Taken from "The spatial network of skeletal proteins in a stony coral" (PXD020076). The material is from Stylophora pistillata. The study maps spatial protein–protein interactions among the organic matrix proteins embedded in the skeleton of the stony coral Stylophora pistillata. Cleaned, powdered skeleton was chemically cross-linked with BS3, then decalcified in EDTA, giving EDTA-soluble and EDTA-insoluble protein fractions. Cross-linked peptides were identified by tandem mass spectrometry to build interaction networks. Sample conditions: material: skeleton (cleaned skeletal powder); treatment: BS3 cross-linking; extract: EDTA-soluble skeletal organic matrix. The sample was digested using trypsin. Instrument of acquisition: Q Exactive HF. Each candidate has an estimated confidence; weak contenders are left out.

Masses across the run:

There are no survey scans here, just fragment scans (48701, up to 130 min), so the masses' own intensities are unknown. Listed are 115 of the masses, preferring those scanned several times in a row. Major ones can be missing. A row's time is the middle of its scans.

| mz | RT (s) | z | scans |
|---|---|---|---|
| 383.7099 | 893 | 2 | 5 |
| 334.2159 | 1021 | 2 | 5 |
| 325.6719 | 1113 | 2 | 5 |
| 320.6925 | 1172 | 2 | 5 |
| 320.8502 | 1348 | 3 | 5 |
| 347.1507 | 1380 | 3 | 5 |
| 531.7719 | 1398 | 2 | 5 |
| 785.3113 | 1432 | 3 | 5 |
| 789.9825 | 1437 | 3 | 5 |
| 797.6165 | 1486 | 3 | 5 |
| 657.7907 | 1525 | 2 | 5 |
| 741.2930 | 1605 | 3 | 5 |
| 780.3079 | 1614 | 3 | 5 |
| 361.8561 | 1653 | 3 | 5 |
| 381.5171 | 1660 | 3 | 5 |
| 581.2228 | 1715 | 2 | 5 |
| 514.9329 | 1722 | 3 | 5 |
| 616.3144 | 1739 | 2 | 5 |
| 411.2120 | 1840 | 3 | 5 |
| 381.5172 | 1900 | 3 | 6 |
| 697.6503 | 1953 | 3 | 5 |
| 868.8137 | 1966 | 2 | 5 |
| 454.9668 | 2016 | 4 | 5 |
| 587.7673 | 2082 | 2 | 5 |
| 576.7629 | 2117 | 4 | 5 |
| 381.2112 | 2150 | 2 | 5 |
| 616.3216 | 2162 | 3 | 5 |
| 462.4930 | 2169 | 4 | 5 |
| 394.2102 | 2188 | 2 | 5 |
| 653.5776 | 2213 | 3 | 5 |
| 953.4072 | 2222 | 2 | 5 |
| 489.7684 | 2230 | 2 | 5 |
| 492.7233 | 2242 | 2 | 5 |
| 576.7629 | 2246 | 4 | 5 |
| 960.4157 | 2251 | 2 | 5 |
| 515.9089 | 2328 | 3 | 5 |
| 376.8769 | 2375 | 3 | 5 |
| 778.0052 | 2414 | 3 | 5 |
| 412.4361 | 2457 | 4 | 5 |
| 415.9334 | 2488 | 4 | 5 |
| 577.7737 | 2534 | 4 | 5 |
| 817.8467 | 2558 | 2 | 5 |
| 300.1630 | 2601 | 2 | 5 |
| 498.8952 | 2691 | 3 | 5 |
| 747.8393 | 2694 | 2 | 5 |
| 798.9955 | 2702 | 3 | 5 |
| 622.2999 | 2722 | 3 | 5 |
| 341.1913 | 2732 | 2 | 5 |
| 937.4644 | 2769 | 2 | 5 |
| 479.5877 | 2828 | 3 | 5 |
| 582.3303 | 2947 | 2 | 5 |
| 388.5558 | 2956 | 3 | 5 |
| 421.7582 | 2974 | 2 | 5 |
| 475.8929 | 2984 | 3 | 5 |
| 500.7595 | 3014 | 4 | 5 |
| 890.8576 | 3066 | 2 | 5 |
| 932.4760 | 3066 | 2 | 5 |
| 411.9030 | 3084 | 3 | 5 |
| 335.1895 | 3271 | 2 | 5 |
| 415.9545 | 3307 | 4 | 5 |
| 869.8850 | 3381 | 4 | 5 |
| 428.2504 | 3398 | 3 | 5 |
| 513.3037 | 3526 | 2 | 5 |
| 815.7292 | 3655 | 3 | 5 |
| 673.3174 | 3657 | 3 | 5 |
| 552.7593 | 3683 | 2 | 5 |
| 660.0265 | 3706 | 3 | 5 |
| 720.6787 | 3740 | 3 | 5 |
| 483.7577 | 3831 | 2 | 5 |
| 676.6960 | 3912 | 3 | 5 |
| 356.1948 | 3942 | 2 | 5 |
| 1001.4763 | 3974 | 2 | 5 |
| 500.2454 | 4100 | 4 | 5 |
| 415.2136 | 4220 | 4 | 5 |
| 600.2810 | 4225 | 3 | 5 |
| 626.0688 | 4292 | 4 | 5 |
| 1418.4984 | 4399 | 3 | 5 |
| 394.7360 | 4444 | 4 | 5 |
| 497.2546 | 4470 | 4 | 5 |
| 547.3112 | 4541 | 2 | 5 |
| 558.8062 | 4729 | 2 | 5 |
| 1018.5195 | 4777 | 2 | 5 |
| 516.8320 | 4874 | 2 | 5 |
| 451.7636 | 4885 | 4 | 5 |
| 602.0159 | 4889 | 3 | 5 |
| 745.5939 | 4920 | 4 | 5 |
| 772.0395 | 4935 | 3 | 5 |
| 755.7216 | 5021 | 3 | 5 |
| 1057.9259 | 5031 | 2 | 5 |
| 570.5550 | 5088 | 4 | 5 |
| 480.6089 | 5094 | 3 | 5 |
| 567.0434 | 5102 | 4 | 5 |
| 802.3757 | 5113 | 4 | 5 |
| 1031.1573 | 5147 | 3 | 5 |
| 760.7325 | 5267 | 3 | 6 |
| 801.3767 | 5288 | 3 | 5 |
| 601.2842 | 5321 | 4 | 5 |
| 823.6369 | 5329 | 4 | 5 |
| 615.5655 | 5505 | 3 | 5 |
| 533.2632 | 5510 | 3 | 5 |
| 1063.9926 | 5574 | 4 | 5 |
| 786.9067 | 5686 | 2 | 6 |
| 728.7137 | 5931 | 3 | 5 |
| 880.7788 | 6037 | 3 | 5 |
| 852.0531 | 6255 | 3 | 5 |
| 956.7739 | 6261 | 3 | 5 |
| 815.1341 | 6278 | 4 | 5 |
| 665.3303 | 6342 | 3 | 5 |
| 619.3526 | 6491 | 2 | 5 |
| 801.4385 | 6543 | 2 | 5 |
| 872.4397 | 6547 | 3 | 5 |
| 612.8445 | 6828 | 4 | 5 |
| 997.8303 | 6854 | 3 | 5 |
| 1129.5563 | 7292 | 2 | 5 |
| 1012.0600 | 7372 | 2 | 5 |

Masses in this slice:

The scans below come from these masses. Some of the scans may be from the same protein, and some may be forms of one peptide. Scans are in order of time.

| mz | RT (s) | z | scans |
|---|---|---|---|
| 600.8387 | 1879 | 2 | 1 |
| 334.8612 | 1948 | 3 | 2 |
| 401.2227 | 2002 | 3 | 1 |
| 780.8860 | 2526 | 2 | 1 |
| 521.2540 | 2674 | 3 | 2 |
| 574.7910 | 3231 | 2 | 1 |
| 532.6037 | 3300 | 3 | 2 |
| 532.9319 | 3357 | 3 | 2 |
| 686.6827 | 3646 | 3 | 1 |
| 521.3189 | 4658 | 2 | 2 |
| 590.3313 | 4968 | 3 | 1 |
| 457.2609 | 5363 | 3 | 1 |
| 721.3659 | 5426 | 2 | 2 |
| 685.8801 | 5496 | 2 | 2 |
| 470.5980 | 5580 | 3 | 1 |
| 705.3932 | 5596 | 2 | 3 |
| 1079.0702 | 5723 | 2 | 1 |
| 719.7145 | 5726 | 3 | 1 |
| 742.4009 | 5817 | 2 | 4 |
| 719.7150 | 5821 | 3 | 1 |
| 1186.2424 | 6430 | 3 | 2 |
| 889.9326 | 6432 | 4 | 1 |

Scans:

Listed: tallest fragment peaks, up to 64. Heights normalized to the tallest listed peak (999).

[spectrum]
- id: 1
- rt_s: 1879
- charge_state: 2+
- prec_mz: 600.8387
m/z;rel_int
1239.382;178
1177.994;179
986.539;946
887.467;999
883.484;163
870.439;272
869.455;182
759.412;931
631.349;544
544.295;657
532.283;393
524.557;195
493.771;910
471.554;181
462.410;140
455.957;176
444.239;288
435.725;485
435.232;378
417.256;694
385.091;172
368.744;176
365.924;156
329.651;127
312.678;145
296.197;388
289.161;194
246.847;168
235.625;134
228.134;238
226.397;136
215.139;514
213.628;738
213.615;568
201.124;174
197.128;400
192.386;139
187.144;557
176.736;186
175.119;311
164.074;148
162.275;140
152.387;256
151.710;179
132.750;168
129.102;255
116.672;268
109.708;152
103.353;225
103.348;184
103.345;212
Ranking:
1. ITVQQVDKNR	0.99
From: Protocadherin Fat 4 (FAT4, A0A2B4T2G2)
Marked peaks:
y1	175.119
a2	187.144
b2-H2O	197.128
TV internal	201.124
b2	215.139
VQ internal	228.134
y2	289.161
b3-H2O	296.197
y3	417.256
y7-H2O²⁺	435.232
y7-NH3²⁺	435.725
y7²⁺	444.239
y8²⁺	493.771
y4	532.283
y9²⁺	544.295
y5	631.349
y6	759.412
y7-H2O	869.455
y7-NH3	870.439
y7	887.467
y8	986.539

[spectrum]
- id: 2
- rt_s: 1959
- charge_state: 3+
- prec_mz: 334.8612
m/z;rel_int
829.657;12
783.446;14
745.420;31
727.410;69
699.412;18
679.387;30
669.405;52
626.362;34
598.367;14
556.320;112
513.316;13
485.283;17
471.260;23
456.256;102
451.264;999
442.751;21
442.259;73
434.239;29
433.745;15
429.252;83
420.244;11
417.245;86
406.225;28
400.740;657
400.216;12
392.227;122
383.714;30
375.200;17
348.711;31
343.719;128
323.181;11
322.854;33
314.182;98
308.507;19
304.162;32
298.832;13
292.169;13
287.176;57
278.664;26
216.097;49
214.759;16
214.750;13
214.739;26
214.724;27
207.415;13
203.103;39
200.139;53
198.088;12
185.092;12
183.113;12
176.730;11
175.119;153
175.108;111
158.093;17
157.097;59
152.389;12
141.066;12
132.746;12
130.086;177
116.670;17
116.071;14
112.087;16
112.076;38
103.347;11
Ranking:
1. TTNIRIER	0.99
From: Protocadherin Fat 4 (FAT4, A0A2B4T2G2)
Marked peaks:
immonium R-NH3	112.087
y1-NH3	158.093
a2	175.108
y1	175.119
b2-H2O	185.092
TN-H2O internal	198.088
b2	203.103
TN internal	216.097
y4-NH3²⁺	278.664
y4²⁺	287.176
y2	304.162
y5²⁺	343.719
y6-NH3²⁺	392.227
y3-NH3	400.216
y6²⁺	400.740
y3	417.245
y7-H2O²⁺	442.259
y7-NH3²⁺	442.751
y7²⁺	451.264
TNIR internal	485.283
y4-NH3	556.320
y5-NH3	669.405
b6	699.412
y6-NH3	783.446

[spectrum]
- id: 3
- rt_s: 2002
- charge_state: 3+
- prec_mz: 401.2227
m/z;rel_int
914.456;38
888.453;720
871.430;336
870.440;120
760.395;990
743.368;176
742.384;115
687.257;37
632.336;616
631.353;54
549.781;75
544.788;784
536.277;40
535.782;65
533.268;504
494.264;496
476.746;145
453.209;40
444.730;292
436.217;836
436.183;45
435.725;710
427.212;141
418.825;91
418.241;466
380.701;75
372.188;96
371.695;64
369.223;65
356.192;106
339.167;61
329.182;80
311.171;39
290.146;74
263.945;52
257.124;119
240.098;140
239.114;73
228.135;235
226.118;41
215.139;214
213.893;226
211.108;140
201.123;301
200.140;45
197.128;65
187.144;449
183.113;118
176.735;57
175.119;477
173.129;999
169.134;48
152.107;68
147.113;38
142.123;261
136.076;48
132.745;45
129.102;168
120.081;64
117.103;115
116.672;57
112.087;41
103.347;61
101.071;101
Compared with scan 1, this peptide measures about 0.98 Da heavier. The peaks in common include scan 1's b2 and y1. Moved by the same mass: that scan's y2 to 290.146, y3 to 418.241, y4 to 533.268, y5 to 632.336, y6 to 760.395.
Ranking:
1. ITVQQVDKN[+0.9840]R	0.99
From: Protocadherin Fat 4 (FAT4, A0A2B4T2G2)
Marked peaks:
immonium Q	101.071
immonium R-NH3	112.087
TV-CO internal	173.129
y1	175.119
TV-H2O internal	183.113
a2	187.144
b2-H2O	197.128
VQ-CO internal	200.140
TV internal	201.123
b2	215.139
VQ internal	228.135
QQ internal	257.124
y2	290.146
TVQ-H2O internal	311.171
TVQ internal	329.182
VQQ internal	356.192
y6-H2O²⁺	371.695
y6-NH3²⁺	372.188
y6²⁺	380.701
y3	418.241
y7-H2O²⁺	435.725
y7-NH3²⁺	436.217
y7²⁺	444.730
y8²⁺	494.264
y4	533.268
y9-H2O²⁺	535.782
y9-NH3²⁺	536.277
y9²⁺	544.788
y5	632.336
y6-H2O	742.384
y6-NH3	743.368
y6	760.395
y7-H2O	870.440
y7-NH3	871.430
y7	888.453

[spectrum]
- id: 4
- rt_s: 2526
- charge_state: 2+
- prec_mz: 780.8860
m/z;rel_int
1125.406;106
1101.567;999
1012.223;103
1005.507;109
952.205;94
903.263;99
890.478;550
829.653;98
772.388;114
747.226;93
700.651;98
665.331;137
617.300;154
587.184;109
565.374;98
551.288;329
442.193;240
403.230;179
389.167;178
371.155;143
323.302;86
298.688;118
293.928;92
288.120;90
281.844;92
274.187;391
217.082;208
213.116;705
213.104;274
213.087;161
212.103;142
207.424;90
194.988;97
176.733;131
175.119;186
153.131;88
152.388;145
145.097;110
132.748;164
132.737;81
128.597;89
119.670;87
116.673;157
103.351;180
Ranking:
1. ATDTAPNPKFDEVR	0.99
From: a variant or close relative of Protocadherin Fat 4 (FAT4, A0A2B4T2G2)
Marked peaks:
a2	145.097
y1	175.119
PN internal	212.103
TD internal	217.082
y2	274.187
b3	288.120
b4-H2O	371.155
b4	389.167
y3	403.230
b5-H2O	442.193
y9²⁺	551.288
y5	665.331
y7	890.478
y9	1101.567

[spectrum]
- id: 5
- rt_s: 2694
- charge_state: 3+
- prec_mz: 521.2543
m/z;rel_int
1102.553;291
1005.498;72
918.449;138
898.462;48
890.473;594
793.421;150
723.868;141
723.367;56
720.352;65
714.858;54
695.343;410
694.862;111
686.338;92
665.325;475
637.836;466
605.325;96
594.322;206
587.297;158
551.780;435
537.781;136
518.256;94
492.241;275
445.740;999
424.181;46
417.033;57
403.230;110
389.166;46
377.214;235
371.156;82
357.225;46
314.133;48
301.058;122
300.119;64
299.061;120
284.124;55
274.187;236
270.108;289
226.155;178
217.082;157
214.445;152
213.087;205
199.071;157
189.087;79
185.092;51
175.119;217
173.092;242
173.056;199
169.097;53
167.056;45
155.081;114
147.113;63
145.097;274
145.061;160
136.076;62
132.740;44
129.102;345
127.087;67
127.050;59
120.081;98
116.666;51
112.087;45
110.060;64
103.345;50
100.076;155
Against scan 4, this peptide measures about 0.98 Da heavier. Shared peaks include that scan's b4, y1, y2, y3, y5 and y7. Shifted by that mass, divided by the ion's charge: that scan's y9 to 1102.553, y9²⁺ to 551.780.
Ranking:
1. ATDTAPN[+0.9840]PKFDEVR	0.99
From: a variant or close relative of Protocadherin Fat 4 (FAT4, A0A2B4T2G2)
Marked peaks:
immonium R-NH3	112.087
immonium F	120.081
a2	145.097
b2-H2O	155.081
AP internal	169.097
b2	173.092
y1	175.119
PN[+0.9840]-CO internal	185.092
TD-CO internal	189.087
TD-H2O internal	199.071
PN[+0.9840] internal	213.087
TD internal	217.082
PK internal	226.155
b3-H2O	270.108
y2	274.187
APN[+0.9840] internal	284.124
b4-H2O	371.156
b4	389.166
y3	403.230
y7²⁺	445.740
y4	518.256
y9²⁺	551.780
y10²⁺	587.297
y5	665.325
y6	793.421
y7	890.473
y8	1005.498
y9	1102.553

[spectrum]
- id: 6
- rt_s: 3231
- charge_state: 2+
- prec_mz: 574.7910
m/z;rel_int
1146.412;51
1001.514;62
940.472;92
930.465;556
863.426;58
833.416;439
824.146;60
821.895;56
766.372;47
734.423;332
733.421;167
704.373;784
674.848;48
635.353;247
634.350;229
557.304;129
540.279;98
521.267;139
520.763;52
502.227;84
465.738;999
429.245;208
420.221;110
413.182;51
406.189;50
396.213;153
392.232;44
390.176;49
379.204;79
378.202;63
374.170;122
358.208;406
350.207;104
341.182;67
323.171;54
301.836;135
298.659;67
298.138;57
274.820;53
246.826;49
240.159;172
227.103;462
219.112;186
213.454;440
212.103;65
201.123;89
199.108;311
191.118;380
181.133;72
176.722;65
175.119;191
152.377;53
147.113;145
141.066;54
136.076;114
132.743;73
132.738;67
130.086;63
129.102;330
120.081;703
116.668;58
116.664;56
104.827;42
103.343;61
Ranking:
1. FAPEFQAPNK	0.99
From: Protocadherin Fat 4 (FAT4, A0A2B4T2G2)
Marked peaks:
immonium F	120.081
y1-H2O	129.102
y1-NH3	130.086
y1	147.113
a2	191.118
PE-CO internal	199.108
PN internal	212.103
b2	219.112
PE internal	227.103
APE internal	298.138
y3-NH3	341.182
y3	358.208
PEF internal	374.170
y4	429.245
y8²⁺	465.738
PEFQ internal	502.227
y5-NH3	540.279
y5	557.304
y6	704.373
y7	833.416
y8	930.465

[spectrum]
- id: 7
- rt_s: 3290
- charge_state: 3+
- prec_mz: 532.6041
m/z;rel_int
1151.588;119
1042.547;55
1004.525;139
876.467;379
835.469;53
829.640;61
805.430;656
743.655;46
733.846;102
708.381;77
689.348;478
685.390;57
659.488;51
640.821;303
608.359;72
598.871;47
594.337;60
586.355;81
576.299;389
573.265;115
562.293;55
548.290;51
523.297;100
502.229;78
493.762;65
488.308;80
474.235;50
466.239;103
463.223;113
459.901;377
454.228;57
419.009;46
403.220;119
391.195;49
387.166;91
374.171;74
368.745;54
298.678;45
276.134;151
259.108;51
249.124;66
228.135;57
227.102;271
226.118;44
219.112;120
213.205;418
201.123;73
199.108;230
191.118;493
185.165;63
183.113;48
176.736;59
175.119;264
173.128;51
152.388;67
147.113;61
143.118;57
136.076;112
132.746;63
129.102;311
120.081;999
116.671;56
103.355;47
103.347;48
Against scan 6, the neutral mass is about 447.22 Da heavier. The peaks in common include that scan's b2. Shifted by that mass: scan 6's y1 to 594.337 (y4 here), y3 to 805.430 (y6 here), y4 to 876.467 (y7 here), y5 to 1004.525 (y8 here), y6 to 1151.588 (y9 here).
Ranking:
1. FAPEFQAPNKYQR	0.99
From: Protocadherin Fat 4 (FAT4, A0A2B4T2G2)
Marked peaks:
immonium F	120.081
immonium Y	136.076
y1	175.119
a2	191.118
PE-CO internal	199.108
b2	219.112
PE internal	227.102
FQ internal	276.134
PEF internal	374.171
y6²⁺	403.220
y11³⁺	459.901
y3	466.239
PEFQ internal	502.229
PEFQA internal	573.265
y9²⁺	576.299
y4	594.337
y10²⁺	640.821
y11²⁺	689.348
y5	708.381
y6	805.430
y7	876.467
y8	1004.525
y9	1151.588

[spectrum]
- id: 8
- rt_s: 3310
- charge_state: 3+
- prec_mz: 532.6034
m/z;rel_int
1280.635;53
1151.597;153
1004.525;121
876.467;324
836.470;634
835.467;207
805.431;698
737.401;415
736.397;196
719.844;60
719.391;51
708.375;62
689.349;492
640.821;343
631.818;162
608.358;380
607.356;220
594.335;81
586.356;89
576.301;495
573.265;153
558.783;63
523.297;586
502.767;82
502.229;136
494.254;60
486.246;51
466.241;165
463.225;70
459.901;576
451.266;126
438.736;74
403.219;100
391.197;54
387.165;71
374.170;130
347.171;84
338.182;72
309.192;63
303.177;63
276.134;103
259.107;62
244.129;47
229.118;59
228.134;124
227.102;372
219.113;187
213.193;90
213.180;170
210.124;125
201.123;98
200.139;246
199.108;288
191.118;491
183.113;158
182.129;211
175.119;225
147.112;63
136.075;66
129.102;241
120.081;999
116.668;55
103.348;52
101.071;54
Same precursor as scan 7 and at about the same time. Recurring here: that scan's y6²⁺, y7, y8, y9, y9²⁺, y10²⁺, y11²⁺ and y11³⁺.
Ranking:
1. FAPEFQAPNKYQR	0.99
From: Protocadherin Fat 4 (FAT4, A0A2B4T2G2)
Marked peaks:
immonium Q	101.071
immonium F	120.081
immonium Y	136.075
y1	175.119
a2	191.118
PE-CO internal	199.108
b2	219.113
PE internal	227.102
FQ internal	276.134
y2	303.177
FQA internal	347.171
PEF internal	374.170
y6²⁺	403.219
y7²⁺	438.736
y11³⁺	459.901
y3	466.241
y8-NH3²⁺	494.254
PEFQ internal	502.229
y8²⁺	502.767
PEFQA internal	573.265
y9²⁺	576.301
y4	594.335
y10-H2O²⁺	631.818
y10²⁺	640.821
y11²⁺	689.349
y5	708.375
y6	805.431
y7	876.467
y8	1004.525
y9	1151.597
y10	1280.635

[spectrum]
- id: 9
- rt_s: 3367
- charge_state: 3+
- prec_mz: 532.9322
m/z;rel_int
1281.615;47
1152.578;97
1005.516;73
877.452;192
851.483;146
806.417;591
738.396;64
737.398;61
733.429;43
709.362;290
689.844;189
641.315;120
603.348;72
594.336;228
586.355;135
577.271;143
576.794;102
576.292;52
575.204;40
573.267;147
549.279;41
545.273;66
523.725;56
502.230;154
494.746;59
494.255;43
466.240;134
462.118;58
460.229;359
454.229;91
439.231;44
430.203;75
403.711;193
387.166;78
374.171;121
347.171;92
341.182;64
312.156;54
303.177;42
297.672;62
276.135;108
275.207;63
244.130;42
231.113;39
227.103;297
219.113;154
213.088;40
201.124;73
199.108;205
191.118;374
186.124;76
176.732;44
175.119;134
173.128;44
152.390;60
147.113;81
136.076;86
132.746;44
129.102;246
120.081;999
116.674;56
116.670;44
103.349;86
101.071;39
Relative to scan 7, this peptide measures about 0.98 Da heavier. Shared peaks include that scan's b2, y1, y3 and y4. Moved by the same mass, divided by the ion's charge: scan 7's y5 to 709.362, y6 to 806.417, y6²⁺ to 403.711, y7 to 877.452, y8 to 1005.516.
Ranking:
1. FAPEFQAPN[+0.9840]KYQR	0.99
From: Protocadherin Fat 4 (FAT4, A0A2B4T2G2)
Marked peaks:
immonium Q	101.071
immonium F	120.081
immonium Y	136.076
y1	175.119
a2	191.118
PE-CO internal	199.108
PN[+0.9840] internal	213.088
b2	219.113
PE internal	227.103
N[+0.9840]K internal	244.130
FQ internal	276.135
y4²⁺	297.672
y2	303.177
PN[+0.9840]K internal	341.182
FQA internal	347.171
PEF internal	374.171
y6²⁺	403.711
y7²⁺	439.231
y11³⁺	460.229
y3	466.240
y8-NH3²⁺	494.746
PEFQ internal	502.230
PEFQA internal	573.267
y9²⁺	576.794
y4	594.336
y10²⁺	641.315
y11²⁺	689.844
y5	709.362
y6	806.417
y7	877.452
y8	1005.516
y9	1152.578
y10	1281.615

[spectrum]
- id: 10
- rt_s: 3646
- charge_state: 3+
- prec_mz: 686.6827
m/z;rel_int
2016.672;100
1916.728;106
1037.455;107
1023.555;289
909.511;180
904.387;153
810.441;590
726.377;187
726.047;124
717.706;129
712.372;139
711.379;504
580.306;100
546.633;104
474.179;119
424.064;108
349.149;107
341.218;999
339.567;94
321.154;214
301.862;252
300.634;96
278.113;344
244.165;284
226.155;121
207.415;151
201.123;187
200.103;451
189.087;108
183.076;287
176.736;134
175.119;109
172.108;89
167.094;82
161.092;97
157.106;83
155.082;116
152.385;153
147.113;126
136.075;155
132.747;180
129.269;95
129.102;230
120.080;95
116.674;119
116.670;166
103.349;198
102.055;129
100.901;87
Ranking:
1. TSSSETTVEINVVNQQPPK	0.90
From: a variant or close relative of Protocadherin Fat 4 (FAT4, A0A2B4T2G2)
Marked peaks:
immonium E	102.055
y1-H2O	129.102
y1	147.113
a2	161.092
b2	189.087
y2-H2O	226.155
y2	244.165
y3	341.218
b5-H2O	474.179
y5-NH3	580.306
y6	711.379
y7	810.441
b9-H2O	904.387
y8	909.511
y9	1023.555

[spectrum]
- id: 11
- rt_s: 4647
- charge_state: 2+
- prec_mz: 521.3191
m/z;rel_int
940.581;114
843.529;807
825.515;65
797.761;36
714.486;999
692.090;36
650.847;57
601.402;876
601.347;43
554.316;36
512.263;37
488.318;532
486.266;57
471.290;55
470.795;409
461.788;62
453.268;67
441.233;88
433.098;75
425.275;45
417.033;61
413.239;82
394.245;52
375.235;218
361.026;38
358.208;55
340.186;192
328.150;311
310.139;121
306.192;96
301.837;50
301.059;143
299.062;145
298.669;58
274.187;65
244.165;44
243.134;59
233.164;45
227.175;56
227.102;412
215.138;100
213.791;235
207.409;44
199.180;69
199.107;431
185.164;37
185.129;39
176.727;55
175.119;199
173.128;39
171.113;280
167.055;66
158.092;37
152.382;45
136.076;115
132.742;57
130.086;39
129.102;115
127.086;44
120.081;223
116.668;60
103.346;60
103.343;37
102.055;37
Ranking:
1. TPEIILTVR	0.99
From: Protocadherin Fat 4 (FAT4, A0A2B4T2G2)
Marked peaks:
immonium E	102.055
y1-NH3	158.092
a2	171.113
y1	175.119
b2	199.107
II-CO internal	199.180
LT internal	215.138
PE internal	227.102
II internal	227.175
EI internal	243.134
y2	274.187
b3-H2O	310.139
b3	328.150
PEI internal	340.186
y3-NH3	358.208
y3	375.235
a4	413.239
b4	441.233
PEII internal	453.268
y8-H2O²⁺	461.788
y8²⁺	470.795
y4-NH3	471.290
y4	488.318
b5	554.316
y5	601.402
y6	714.486
y7-H2O	825.515
y7	843.529
y8	940.581

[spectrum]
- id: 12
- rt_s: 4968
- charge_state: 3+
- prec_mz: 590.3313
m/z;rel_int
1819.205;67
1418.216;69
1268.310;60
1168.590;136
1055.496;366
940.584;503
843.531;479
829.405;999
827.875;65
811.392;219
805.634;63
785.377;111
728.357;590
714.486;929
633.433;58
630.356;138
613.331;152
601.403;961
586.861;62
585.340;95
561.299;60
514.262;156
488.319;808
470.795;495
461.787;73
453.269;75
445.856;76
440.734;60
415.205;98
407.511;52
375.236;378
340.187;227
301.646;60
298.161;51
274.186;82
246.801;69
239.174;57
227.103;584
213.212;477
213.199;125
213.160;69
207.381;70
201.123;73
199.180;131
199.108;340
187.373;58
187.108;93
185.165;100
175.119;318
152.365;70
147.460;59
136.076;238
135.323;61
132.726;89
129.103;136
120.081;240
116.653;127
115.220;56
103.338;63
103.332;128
Against scan 11, the neutral mass is about 727.35 Da heavier. Shared peaks include scan 11's y2, y3, y4, y5, y6, y7, y8 and y8²⁺. Moved by the same mass: scan 11's b3 to 1055.496 (b9 here), b4 to 1168.590 (b10 here).
Ranking:
1. IERDVN[+0.9840]TPEIILTVR	0.99
From: Protocadherin Fat 4 (FAT4, A0A2B4T2G2)
Marked peaks:
y1	175.119
TP internal	199.108
TV internal	201.123
PE internal	227.103
y2	274.186
b5-H2O²⁺	298.161
PEI internal	340.187
y3	375.236
b7²⁺	415.205
PEII internal	453.269
y8-H2O²⁺	461.787
y8²⁺	470.795
y4	488.319
b4	514.262
y5	601.403
b5	613.331
y6	714.486
b6	728.357
b7-H2O	811.392
b7	829.405
y7	843.531
y8	940.584
b9	1055.496
b10	1168.590

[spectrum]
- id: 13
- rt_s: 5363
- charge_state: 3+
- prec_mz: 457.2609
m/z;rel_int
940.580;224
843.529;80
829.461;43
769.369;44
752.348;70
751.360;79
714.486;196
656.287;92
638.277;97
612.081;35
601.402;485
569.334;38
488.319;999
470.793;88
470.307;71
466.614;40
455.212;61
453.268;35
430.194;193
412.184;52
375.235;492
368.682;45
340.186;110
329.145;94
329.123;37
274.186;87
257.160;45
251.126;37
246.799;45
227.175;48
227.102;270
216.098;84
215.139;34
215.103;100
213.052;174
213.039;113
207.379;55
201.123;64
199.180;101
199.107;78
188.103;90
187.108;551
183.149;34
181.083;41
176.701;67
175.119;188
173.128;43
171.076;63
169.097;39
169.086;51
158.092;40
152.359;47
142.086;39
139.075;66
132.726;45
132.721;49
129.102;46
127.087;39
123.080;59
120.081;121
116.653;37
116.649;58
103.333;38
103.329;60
Compared with scan 11, this peptide measures about 328.14 Da heavier. Shared peaks include that scan's y2, y3, y4, y5, y6, y7, y8 and y8²⁺. Shifted by that mass: scan 11's b3 to 656.287 (b6 here), b4 to 769.369 (b7 here).
Ranking:
1. DVNTPEIILTVR	0.99
From: Protocadherin Fat 4 (FAT4, A0A2B4T2G2)
Marked peaks:
y1-NH3	158.092
TV-CO internal	173.128
y1	175.119
a2	187.108
NT-CO internal	188.103
TP internal	199.107
II-CO internal	199.180
TV internal	201.123
b2	215.103
LT internal	215.139
NT internal	216.098
PE internal	227.102
II internal	227.175
y2-NH3	257.160
y2	274.186
b3	329.145
PEI internal	340.186
y3	375.235
b4-H2O	412.184
b4	430.194
PEII internal	453.268
y4-H2O	470.307
y8²⁺	470.793
y4	488.319
y10-H2O²⁺	569.334
y5	601.402
b6-H2O	638.277
b6	656.287
y6	714.486
b7-H2O	751.360
b7-NH3	752.348
b7	769.369
y7	843.529
y8	940.580

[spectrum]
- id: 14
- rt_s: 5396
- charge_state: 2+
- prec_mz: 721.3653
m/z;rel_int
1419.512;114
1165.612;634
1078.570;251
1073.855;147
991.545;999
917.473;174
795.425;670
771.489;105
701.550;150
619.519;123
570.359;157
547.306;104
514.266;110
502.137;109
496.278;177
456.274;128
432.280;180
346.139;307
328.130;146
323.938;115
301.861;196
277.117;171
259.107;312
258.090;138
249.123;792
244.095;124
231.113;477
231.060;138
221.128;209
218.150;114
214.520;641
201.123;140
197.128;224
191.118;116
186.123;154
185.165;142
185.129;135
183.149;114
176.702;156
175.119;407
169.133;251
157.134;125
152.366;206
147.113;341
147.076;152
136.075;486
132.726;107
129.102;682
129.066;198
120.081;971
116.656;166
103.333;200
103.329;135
Ranking:
1. EFSSPVTFDLTAK	0.99
From: a variant or close relative of Protocadherin Fat 4 (FAT4, A0A2B4T2G2)
Marked peaks:
immonium F	120.081
y1-H2O	129.102
y1	147.113
PV-CO internal	169.133
PV internal	197.128
y2-NH3	201.123
y2	218.150
a2	249.123
b2-H2O	259.107
b2	277.117
b3-H2O	346.139
y4	432.280
y9²⁺	496.278
y5	547.306
y7	795.425
y9	991.545
y10	1078.570
y11	1165.612

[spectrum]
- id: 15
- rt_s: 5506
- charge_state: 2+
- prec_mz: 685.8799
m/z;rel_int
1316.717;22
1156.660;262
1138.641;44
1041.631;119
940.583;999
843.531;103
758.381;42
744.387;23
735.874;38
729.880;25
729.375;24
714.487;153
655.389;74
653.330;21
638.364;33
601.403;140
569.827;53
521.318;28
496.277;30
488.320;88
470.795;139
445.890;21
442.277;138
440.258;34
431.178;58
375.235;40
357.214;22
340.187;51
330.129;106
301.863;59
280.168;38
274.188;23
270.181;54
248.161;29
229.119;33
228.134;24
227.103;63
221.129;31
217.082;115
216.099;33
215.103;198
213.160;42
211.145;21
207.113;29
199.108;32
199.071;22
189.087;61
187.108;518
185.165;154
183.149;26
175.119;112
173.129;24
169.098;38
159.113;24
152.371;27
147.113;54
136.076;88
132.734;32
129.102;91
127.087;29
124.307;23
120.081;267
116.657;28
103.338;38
Relative to scan 13, the neutral mass is about 0.98 Da heavier. The peaks in common include that scan's y2, y3, y4, y5, y6, y7, y8 and y8²⁺. Moved by the same mass: scan 13's b3 to 330.129, b4 to 431.178.
Ranking:
1. DVN[+0.9840]TPEIILTVR	0.99
From: Protocadherin Fat 4 (FAT4, A0A2B4T2G2)
Marked peaks:
y1	175.119
a2	187.108
N[+0.9840]T-CO internal	189.087
N[+0.9840]T-H2O internal	199.071
TP internal	199.108
b2	215.103
N[+0.9840]T internal	217.082
PE internal	227.103
y2	274.188
b3	330.129
PEI internal	340.187
y3	375.235
b4	431.178
y8²⁺	470.795
y4	488.320
y9²⁺	521.318
y10-H2O²⁺	569.827
y5	601.403
y6	714.487
y7	843.531
y8	940.583
y9	1041.631
y10-H2O	1138.641
y10	1156.660

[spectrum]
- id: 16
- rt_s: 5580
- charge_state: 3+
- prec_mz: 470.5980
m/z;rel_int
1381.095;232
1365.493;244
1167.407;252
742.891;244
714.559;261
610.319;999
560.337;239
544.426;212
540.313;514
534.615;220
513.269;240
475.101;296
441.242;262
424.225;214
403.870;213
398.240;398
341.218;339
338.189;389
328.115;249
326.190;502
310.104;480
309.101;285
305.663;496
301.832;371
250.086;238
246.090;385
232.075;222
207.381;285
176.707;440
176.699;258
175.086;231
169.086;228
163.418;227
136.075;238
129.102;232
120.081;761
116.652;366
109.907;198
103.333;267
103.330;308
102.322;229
Ranking:
1. VNLNVFLPDGPPK	0.99
From: a variant or close relative of Protocadherin Fat 4 (FAT4, A0A2B4T2G2)
Marked peaks:
immonium F	120.081
y1-H2O	129.102
y6²⁺	305.663
y3	341.218
y4	398.240
b4	441.242
y5	513.269
b5	540.313
y6	610.319

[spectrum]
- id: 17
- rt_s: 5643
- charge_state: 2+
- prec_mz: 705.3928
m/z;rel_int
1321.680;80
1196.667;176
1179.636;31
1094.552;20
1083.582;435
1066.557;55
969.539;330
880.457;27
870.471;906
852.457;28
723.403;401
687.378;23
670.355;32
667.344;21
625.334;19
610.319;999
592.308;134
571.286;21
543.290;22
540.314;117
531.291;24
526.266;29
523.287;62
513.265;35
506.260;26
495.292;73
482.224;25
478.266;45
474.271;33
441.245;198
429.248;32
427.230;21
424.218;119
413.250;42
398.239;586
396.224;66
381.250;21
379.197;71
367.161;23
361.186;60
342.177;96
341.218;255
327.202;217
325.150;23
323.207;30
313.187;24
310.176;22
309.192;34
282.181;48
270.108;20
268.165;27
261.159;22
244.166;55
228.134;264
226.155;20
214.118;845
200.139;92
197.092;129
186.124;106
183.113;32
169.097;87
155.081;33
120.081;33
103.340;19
Same neutral mass as scan 16, in a different charge state. The peaks in common include that scan's b4, b5, y3, y4, y5 and y6.
Ranking:
1. VNLNVFLPDGPPK	0.99
From: a variant or close relative of Protocadherin Fat 4 (FAT4, A0A2B4T2G2)
Marked peaks:
immonium F	120.081
GP internal	155.081
a2	186.124
b2-NH3	197.092
NL-CO internal	200.139
b2	214.118
y2-H2O	226.155
NL internal	228.134
y2	244.166
FL internal	261.159
PDG internal	270.108
b3-H2O	309.192
b3-NH3	310.176
y3-H2O	323.207
b3	327.202
y3	341.218
NLN internal	342.177
NVF internal	361.186
PDGP internal	367.161
y4	398.239
a4	413.250
b4-NH3	424.218
y8-NH3²⁺	427.230
b4	441.245
LNVF internal	474.271
y5	513.265
b5-NH3	523.287
b5	540.314
y6-H2O	592.308
y6	610.319
b6-NH3	670.355
b6	687.378
y7	723.403
y8-H2O	852.457
y8	870.471
y9	969.539
y10-NH3	1066.557
y10	1083.582
y11-NH3	1179.636
y11	1196.667

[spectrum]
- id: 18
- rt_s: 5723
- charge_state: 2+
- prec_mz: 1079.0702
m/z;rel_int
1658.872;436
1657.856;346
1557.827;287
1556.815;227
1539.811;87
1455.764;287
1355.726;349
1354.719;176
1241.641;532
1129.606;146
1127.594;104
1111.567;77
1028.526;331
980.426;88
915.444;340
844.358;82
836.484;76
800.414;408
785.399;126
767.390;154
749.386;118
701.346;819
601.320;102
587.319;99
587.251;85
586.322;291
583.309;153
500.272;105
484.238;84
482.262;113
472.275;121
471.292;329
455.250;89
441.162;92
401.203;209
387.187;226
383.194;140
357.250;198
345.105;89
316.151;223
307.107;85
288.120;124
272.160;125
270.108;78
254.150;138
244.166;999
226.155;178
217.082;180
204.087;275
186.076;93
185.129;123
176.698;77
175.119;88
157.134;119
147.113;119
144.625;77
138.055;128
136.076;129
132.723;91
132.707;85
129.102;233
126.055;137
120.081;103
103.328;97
Ranking:
1. LASEVTTTINVLDVNDVT[+27.9949]PK	0.90
From: a variant or close relative of Protocadherin Fat 4 (FAT4, A0A2B4T2G2)
Marked peaks:
y1-H2O	129.102
y1	147.113
a2	157.134
b2	185.129
SE internal	217.082
y2-H2O	226.155
y2	244.166
b3-H2O	254.150
ASE-H2O internal	270.108
b3	272.160
ASE internal	288.120
SEV internal	316.151
b4-H2O	383.194
ASEV internal	387.187
b4	401.203
y4-NH3	455.250
y4	472.275
b5-H2O	482.262
b5	500.272
b6-H2O	583.309
b6	601.320
y6	701.346
b8-H2O	785.399
y7	800.414
y8	915.444
y9	1028.526
y10	1127.594
b11	1129.606
y11	1241.641
y12	1354.719
y13	1455.764
y14	1556.815
y14 13C	1557.827
y15	1657.856
y15 13C	1658.872

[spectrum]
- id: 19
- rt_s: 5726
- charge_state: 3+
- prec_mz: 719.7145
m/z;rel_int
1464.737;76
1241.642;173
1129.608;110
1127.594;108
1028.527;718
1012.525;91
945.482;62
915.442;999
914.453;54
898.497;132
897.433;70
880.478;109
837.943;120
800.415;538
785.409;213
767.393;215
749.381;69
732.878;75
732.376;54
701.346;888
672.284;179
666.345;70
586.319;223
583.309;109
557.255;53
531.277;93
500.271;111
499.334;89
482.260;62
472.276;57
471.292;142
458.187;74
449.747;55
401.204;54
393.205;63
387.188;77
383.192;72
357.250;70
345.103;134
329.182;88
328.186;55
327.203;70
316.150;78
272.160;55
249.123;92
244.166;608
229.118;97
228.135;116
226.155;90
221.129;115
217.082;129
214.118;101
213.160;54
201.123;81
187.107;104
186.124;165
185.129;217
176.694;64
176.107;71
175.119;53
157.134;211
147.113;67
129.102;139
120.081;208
The same neutral mass as scan 18, in a different charge state and at about the same time. The peaks in common include scan 18's y2, y4, y6, y7, y8, y9, y10 and y11.
Ranking:
1. LASEVTTTINVLDVNDVT[+27.9949]PK	0.80
2. another sequence or form	0.20
From: a variant or close relative of Protocadherin Fat 4 (FAT4, A0A2B4T2G2), if the peptide is right
Marked peaks:
y1-H2O	129.102
y1	147.113
a2	157.134
b2	185.129
NV-CO internal	186.124
y3²⁺	187.107
VT internal	201.123
VL internal	213.160
NV internal	214.118
SE internal	217.082
y2-H2O	226.155
IN internal	228.135
EV internal	229.118
y2	244.166
b3	272.160
SEV internal	316.150
INV internal	327.203
VLD internal	328.186
TIN internal	329.182
b4-H2O	383.192
ASEV internal	387.188
b4	401.204
NDVT[+27.9949] internal	458.187
y4	472.276
b5-H2O	482.260
b5	500.271
b6-H2O	583.309
y6	701.346
b8-H2O	785.409
y7	800.415
y8-H2O	897.433
y8	915.442
b10-H2O	1012.525
y9	1028.527
y10	1127.594
b11	1129.608
y11	1241.642

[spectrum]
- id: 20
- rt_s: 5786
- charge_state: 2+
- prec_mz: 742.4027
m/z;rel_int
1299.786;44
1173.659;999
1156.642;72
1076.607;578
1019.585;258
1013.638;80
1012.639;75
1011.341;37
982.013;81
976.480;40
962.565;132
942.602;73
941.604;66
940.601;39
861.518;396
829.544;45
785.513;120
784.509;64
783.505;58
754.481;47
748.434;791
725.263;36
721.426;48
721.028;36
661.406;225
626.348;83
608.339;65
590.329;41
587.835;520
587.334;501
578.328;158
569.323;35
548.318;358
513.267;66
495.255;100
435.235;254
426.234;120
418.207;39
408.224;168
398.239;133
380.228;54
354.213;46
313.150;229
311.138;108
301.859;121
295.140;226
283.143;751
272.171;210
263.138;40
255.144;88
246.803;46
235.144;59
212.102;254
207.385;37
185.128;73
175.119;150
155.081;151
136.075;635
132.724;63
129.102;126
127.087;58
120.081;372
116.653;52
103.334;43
Ranking: not identified

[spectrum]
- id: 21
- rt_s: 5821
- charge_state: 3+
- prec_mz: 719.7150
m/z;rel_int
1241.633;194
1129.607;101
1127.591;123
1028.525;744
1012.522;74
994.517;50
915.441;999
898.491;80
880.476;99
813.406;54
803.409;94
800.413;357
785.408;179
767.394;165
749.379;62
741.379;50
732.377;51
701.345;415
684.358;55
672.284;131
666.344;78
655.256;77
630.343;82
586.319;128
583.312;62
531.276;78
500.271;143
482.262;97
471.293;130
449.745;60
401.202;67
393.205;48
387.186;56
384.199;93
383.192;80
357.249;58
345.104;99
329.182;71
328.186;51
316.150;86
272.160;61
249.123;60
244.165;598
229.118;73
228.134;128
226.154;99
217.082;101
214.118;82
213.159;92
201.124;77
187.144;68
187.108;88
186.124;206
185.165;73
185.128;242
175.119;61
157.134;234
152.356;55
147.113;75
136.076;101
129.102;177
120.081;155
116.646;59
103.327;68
Same neutral mass as scan 18, in a different charge state, but 2 min later. Shared peaks include scan 18's y1, y2, y6, y7, y8, y9, y10 and y11.
Ranking:
1. LASEVTTTINVLDVNDVT[+27.9949]PK	0.85
2. another sequence or form	0.15
From: a variant or close relative of Protocadherin Fat 4 (FAT4, A0A2B4T2G2)
Marked peaks:
y1-H2O	129.102
y1	147.113
a2	157.134
b2	185.128
VL-CO internal	185.165
NV-CO internal	186.124
y3²⁺	187.108
VT internal	201.124
VL internal	213.159
NV internal	214.118
SE internal	217.082
y2-H2O	226.154
IN internal	228.134
EV internal	229.118
y2	244.165
b3	272.160
SEV internal	316.150
VLD internal	328.186
TIN internal	329.182
b4-H2O	383.192
ASEV internal	387.186
b4	401.202
b5-H2O	482.262
b5	500.271
b6-H2O	583.312
b7-H2O	684.358
y6	701.345
b8-H2O	785.408
y7	800.413
b8	803.409
b9-H2O	898.491
y8	915.441
b10-H2O	1012.522
y9	1028.525
y10	1127.591
b11	1129.607
y11	1241.633

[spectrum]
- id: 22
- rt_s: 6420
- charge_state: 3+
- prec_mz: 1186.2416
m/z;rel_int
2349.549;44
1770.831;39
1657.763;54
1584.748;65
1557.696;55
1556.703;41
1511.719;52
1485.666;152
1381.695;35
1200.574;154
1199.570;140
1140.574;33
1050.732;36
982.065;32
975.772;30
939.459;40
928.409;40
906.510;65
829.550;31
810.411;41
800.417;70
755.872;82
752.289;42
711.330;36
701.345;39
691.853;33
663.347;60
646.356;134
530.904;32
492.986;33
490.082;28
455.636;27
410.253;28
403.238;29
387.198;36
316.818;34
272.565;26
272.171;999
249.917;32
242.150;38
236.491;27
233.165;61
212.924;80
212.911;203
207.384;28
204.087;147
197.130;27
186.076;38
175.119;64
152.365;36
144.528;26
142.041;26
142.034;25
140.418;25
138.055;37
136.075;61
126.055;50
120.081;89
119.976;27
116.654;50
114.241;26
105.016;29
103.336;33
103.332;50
Ranking:
1. VAAIDKDVGPNAELEYTITAGNDPYEFYIDPR	0.90
From: a variant or close relative of Protocadherin Fat 4 (FAT4, A0A2B4T2G2)
Marked peaks:
immonium F	120.081
immonium Y	136.075
y1	175.119
b3	242.150
y2	272.171
y3	387.198
y5	663.347
y6	810.411
y7	939.459
y9	1199.570
y9 13C	1200.574
y12	1485.666
y13	1556.703
y13 13C	1557.696
y14	1657.763
y15	1770.831

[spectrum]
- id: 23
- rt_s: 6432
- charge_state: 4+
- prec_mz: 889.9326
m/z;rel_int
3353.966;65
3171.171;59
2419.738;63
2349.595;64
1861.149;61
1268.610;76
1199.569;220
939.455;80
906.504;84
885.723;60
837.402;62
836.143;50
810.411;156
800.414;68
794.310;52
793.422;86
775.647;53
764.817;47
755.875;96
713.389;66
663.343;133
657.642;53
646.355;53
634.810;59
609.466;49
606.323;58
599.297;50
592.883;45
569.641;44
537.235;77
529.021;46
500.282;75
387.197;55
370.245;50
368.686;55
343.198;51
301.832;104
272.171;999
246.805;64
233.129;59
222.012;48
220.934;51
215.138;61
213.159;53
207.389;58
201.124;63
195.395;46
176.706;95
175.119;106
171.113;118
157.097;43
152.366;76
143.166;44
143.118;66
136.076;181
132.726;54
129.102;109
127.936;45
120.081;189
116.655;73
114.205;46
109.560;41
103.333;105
Same neutral mass as scan 22, at another charge and at about the same time. Shared peaks include scan 22's y1, y2, y3, y5, y6, y7 and y9.
Ranking:
1. VAAIDKDVGPNAELEYTITAGNDPYEFYIDPR	0.90
From: a variant or close relative of Protocadherin Fat 4 (FAT4, A0A2B4T2G2)
Marked peaks:
immonium F	120.081
VG-CO internal	129.102
immonium Y	136.076
a2	143.118
VG internal	157.097
b2	171.113
y1	175.119
TI internal	215.138
y2	272.171
KDV internal	343.198
y3	387.197
y4	500.282
PYEF internal	537.235
y5	663.343
b7	713.389
y6	810.411
y7	939.455
y9	1199.569

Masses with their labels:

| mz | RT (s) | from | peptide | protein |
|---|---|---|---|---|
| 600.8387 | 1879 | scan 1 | ITVQQVDKNR | FAT4 |
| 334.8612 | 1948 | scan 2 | TTNIRIER | FAT4 |
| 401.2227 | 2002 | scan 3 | ITVQQVDKN[+0.9840]R | FAT4 |
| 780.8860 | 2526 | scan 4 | ATDTAPNPKFDEVR | a variant or close relative of FAT4 |
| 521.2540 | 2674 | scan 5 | ATDTAPN[+0.9840]PKFDEVR | a variant or close relative of FAT4 |
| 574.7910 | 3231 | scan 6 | FAPEFQAPNK | FAT4 |
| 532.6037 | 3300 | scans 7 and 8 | FAPEFQAPNKYQR | FAT4 |
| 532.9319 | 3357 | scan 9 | FAPEFQAPN[+0.9840]KYQR | FAT4 |
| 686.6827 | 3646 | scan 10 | TSSSETTVEINVVNQQPPK | a variant or close relative of FAT4 |
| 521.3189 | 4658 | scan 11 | TPEIILTVR | FAT4 |
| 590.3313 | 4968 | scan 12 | IERDVN[+0.9840]TPEIILTVR | FAT4 |
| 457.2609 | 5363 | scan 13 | DVNTPEIILTVR | FAT4 |
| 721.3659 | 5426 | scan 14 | EFSSPVTFDLTAK | a variant or close relative of FAT4 |
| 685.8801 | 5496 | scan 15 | DVN[+0.9840]TPEIILTVR | FAT4 |
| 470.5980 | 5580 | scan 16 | VNLNVFLPDGPPK | a variant or close relative of FAT4 |
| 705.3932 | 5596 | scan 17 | VNLNVFLPDGPPK | a variant or close relative of FAT4 |
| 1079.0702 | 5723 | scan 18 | LASEVTTTINVLDVNDVT[+27.9949]PK | a variant or close relative of FAT4 |
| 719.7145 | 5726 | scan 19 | LASEVTTTINVLDVNDVT[+27.9949]PK (uncertain) | a variant or close relative of FAT4, if the peptide is right |
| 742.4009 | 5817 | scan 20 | unassigned | - |
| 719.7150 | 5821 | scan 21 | LASEVTTTINVLDVNDVT[+27.9949]PK | a variant or close relative of FAT4 |
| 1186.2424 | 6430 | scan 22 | VAAIDKDVGPNAELEYTITAGNDPYEFYIDPR | a variant or close relative of FAT4 |
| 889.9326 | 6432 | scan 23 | VAAIDKDVGPNAELEYTITAGNDPYEFYIDPR | a variant or close relative of FAT4 |

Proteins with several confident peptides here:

- Scans 1, 2, 3, 4, 5, 6, 7, 8, 9, 10, 11, 12, 13, 14, 15, 16, 17, 18, 21, 22 and 23: 13 peptides of Protocadherin Fat 4 (FAT4, A0A2B4T2G2) or of its close relatives. Scan 19 may belong here too.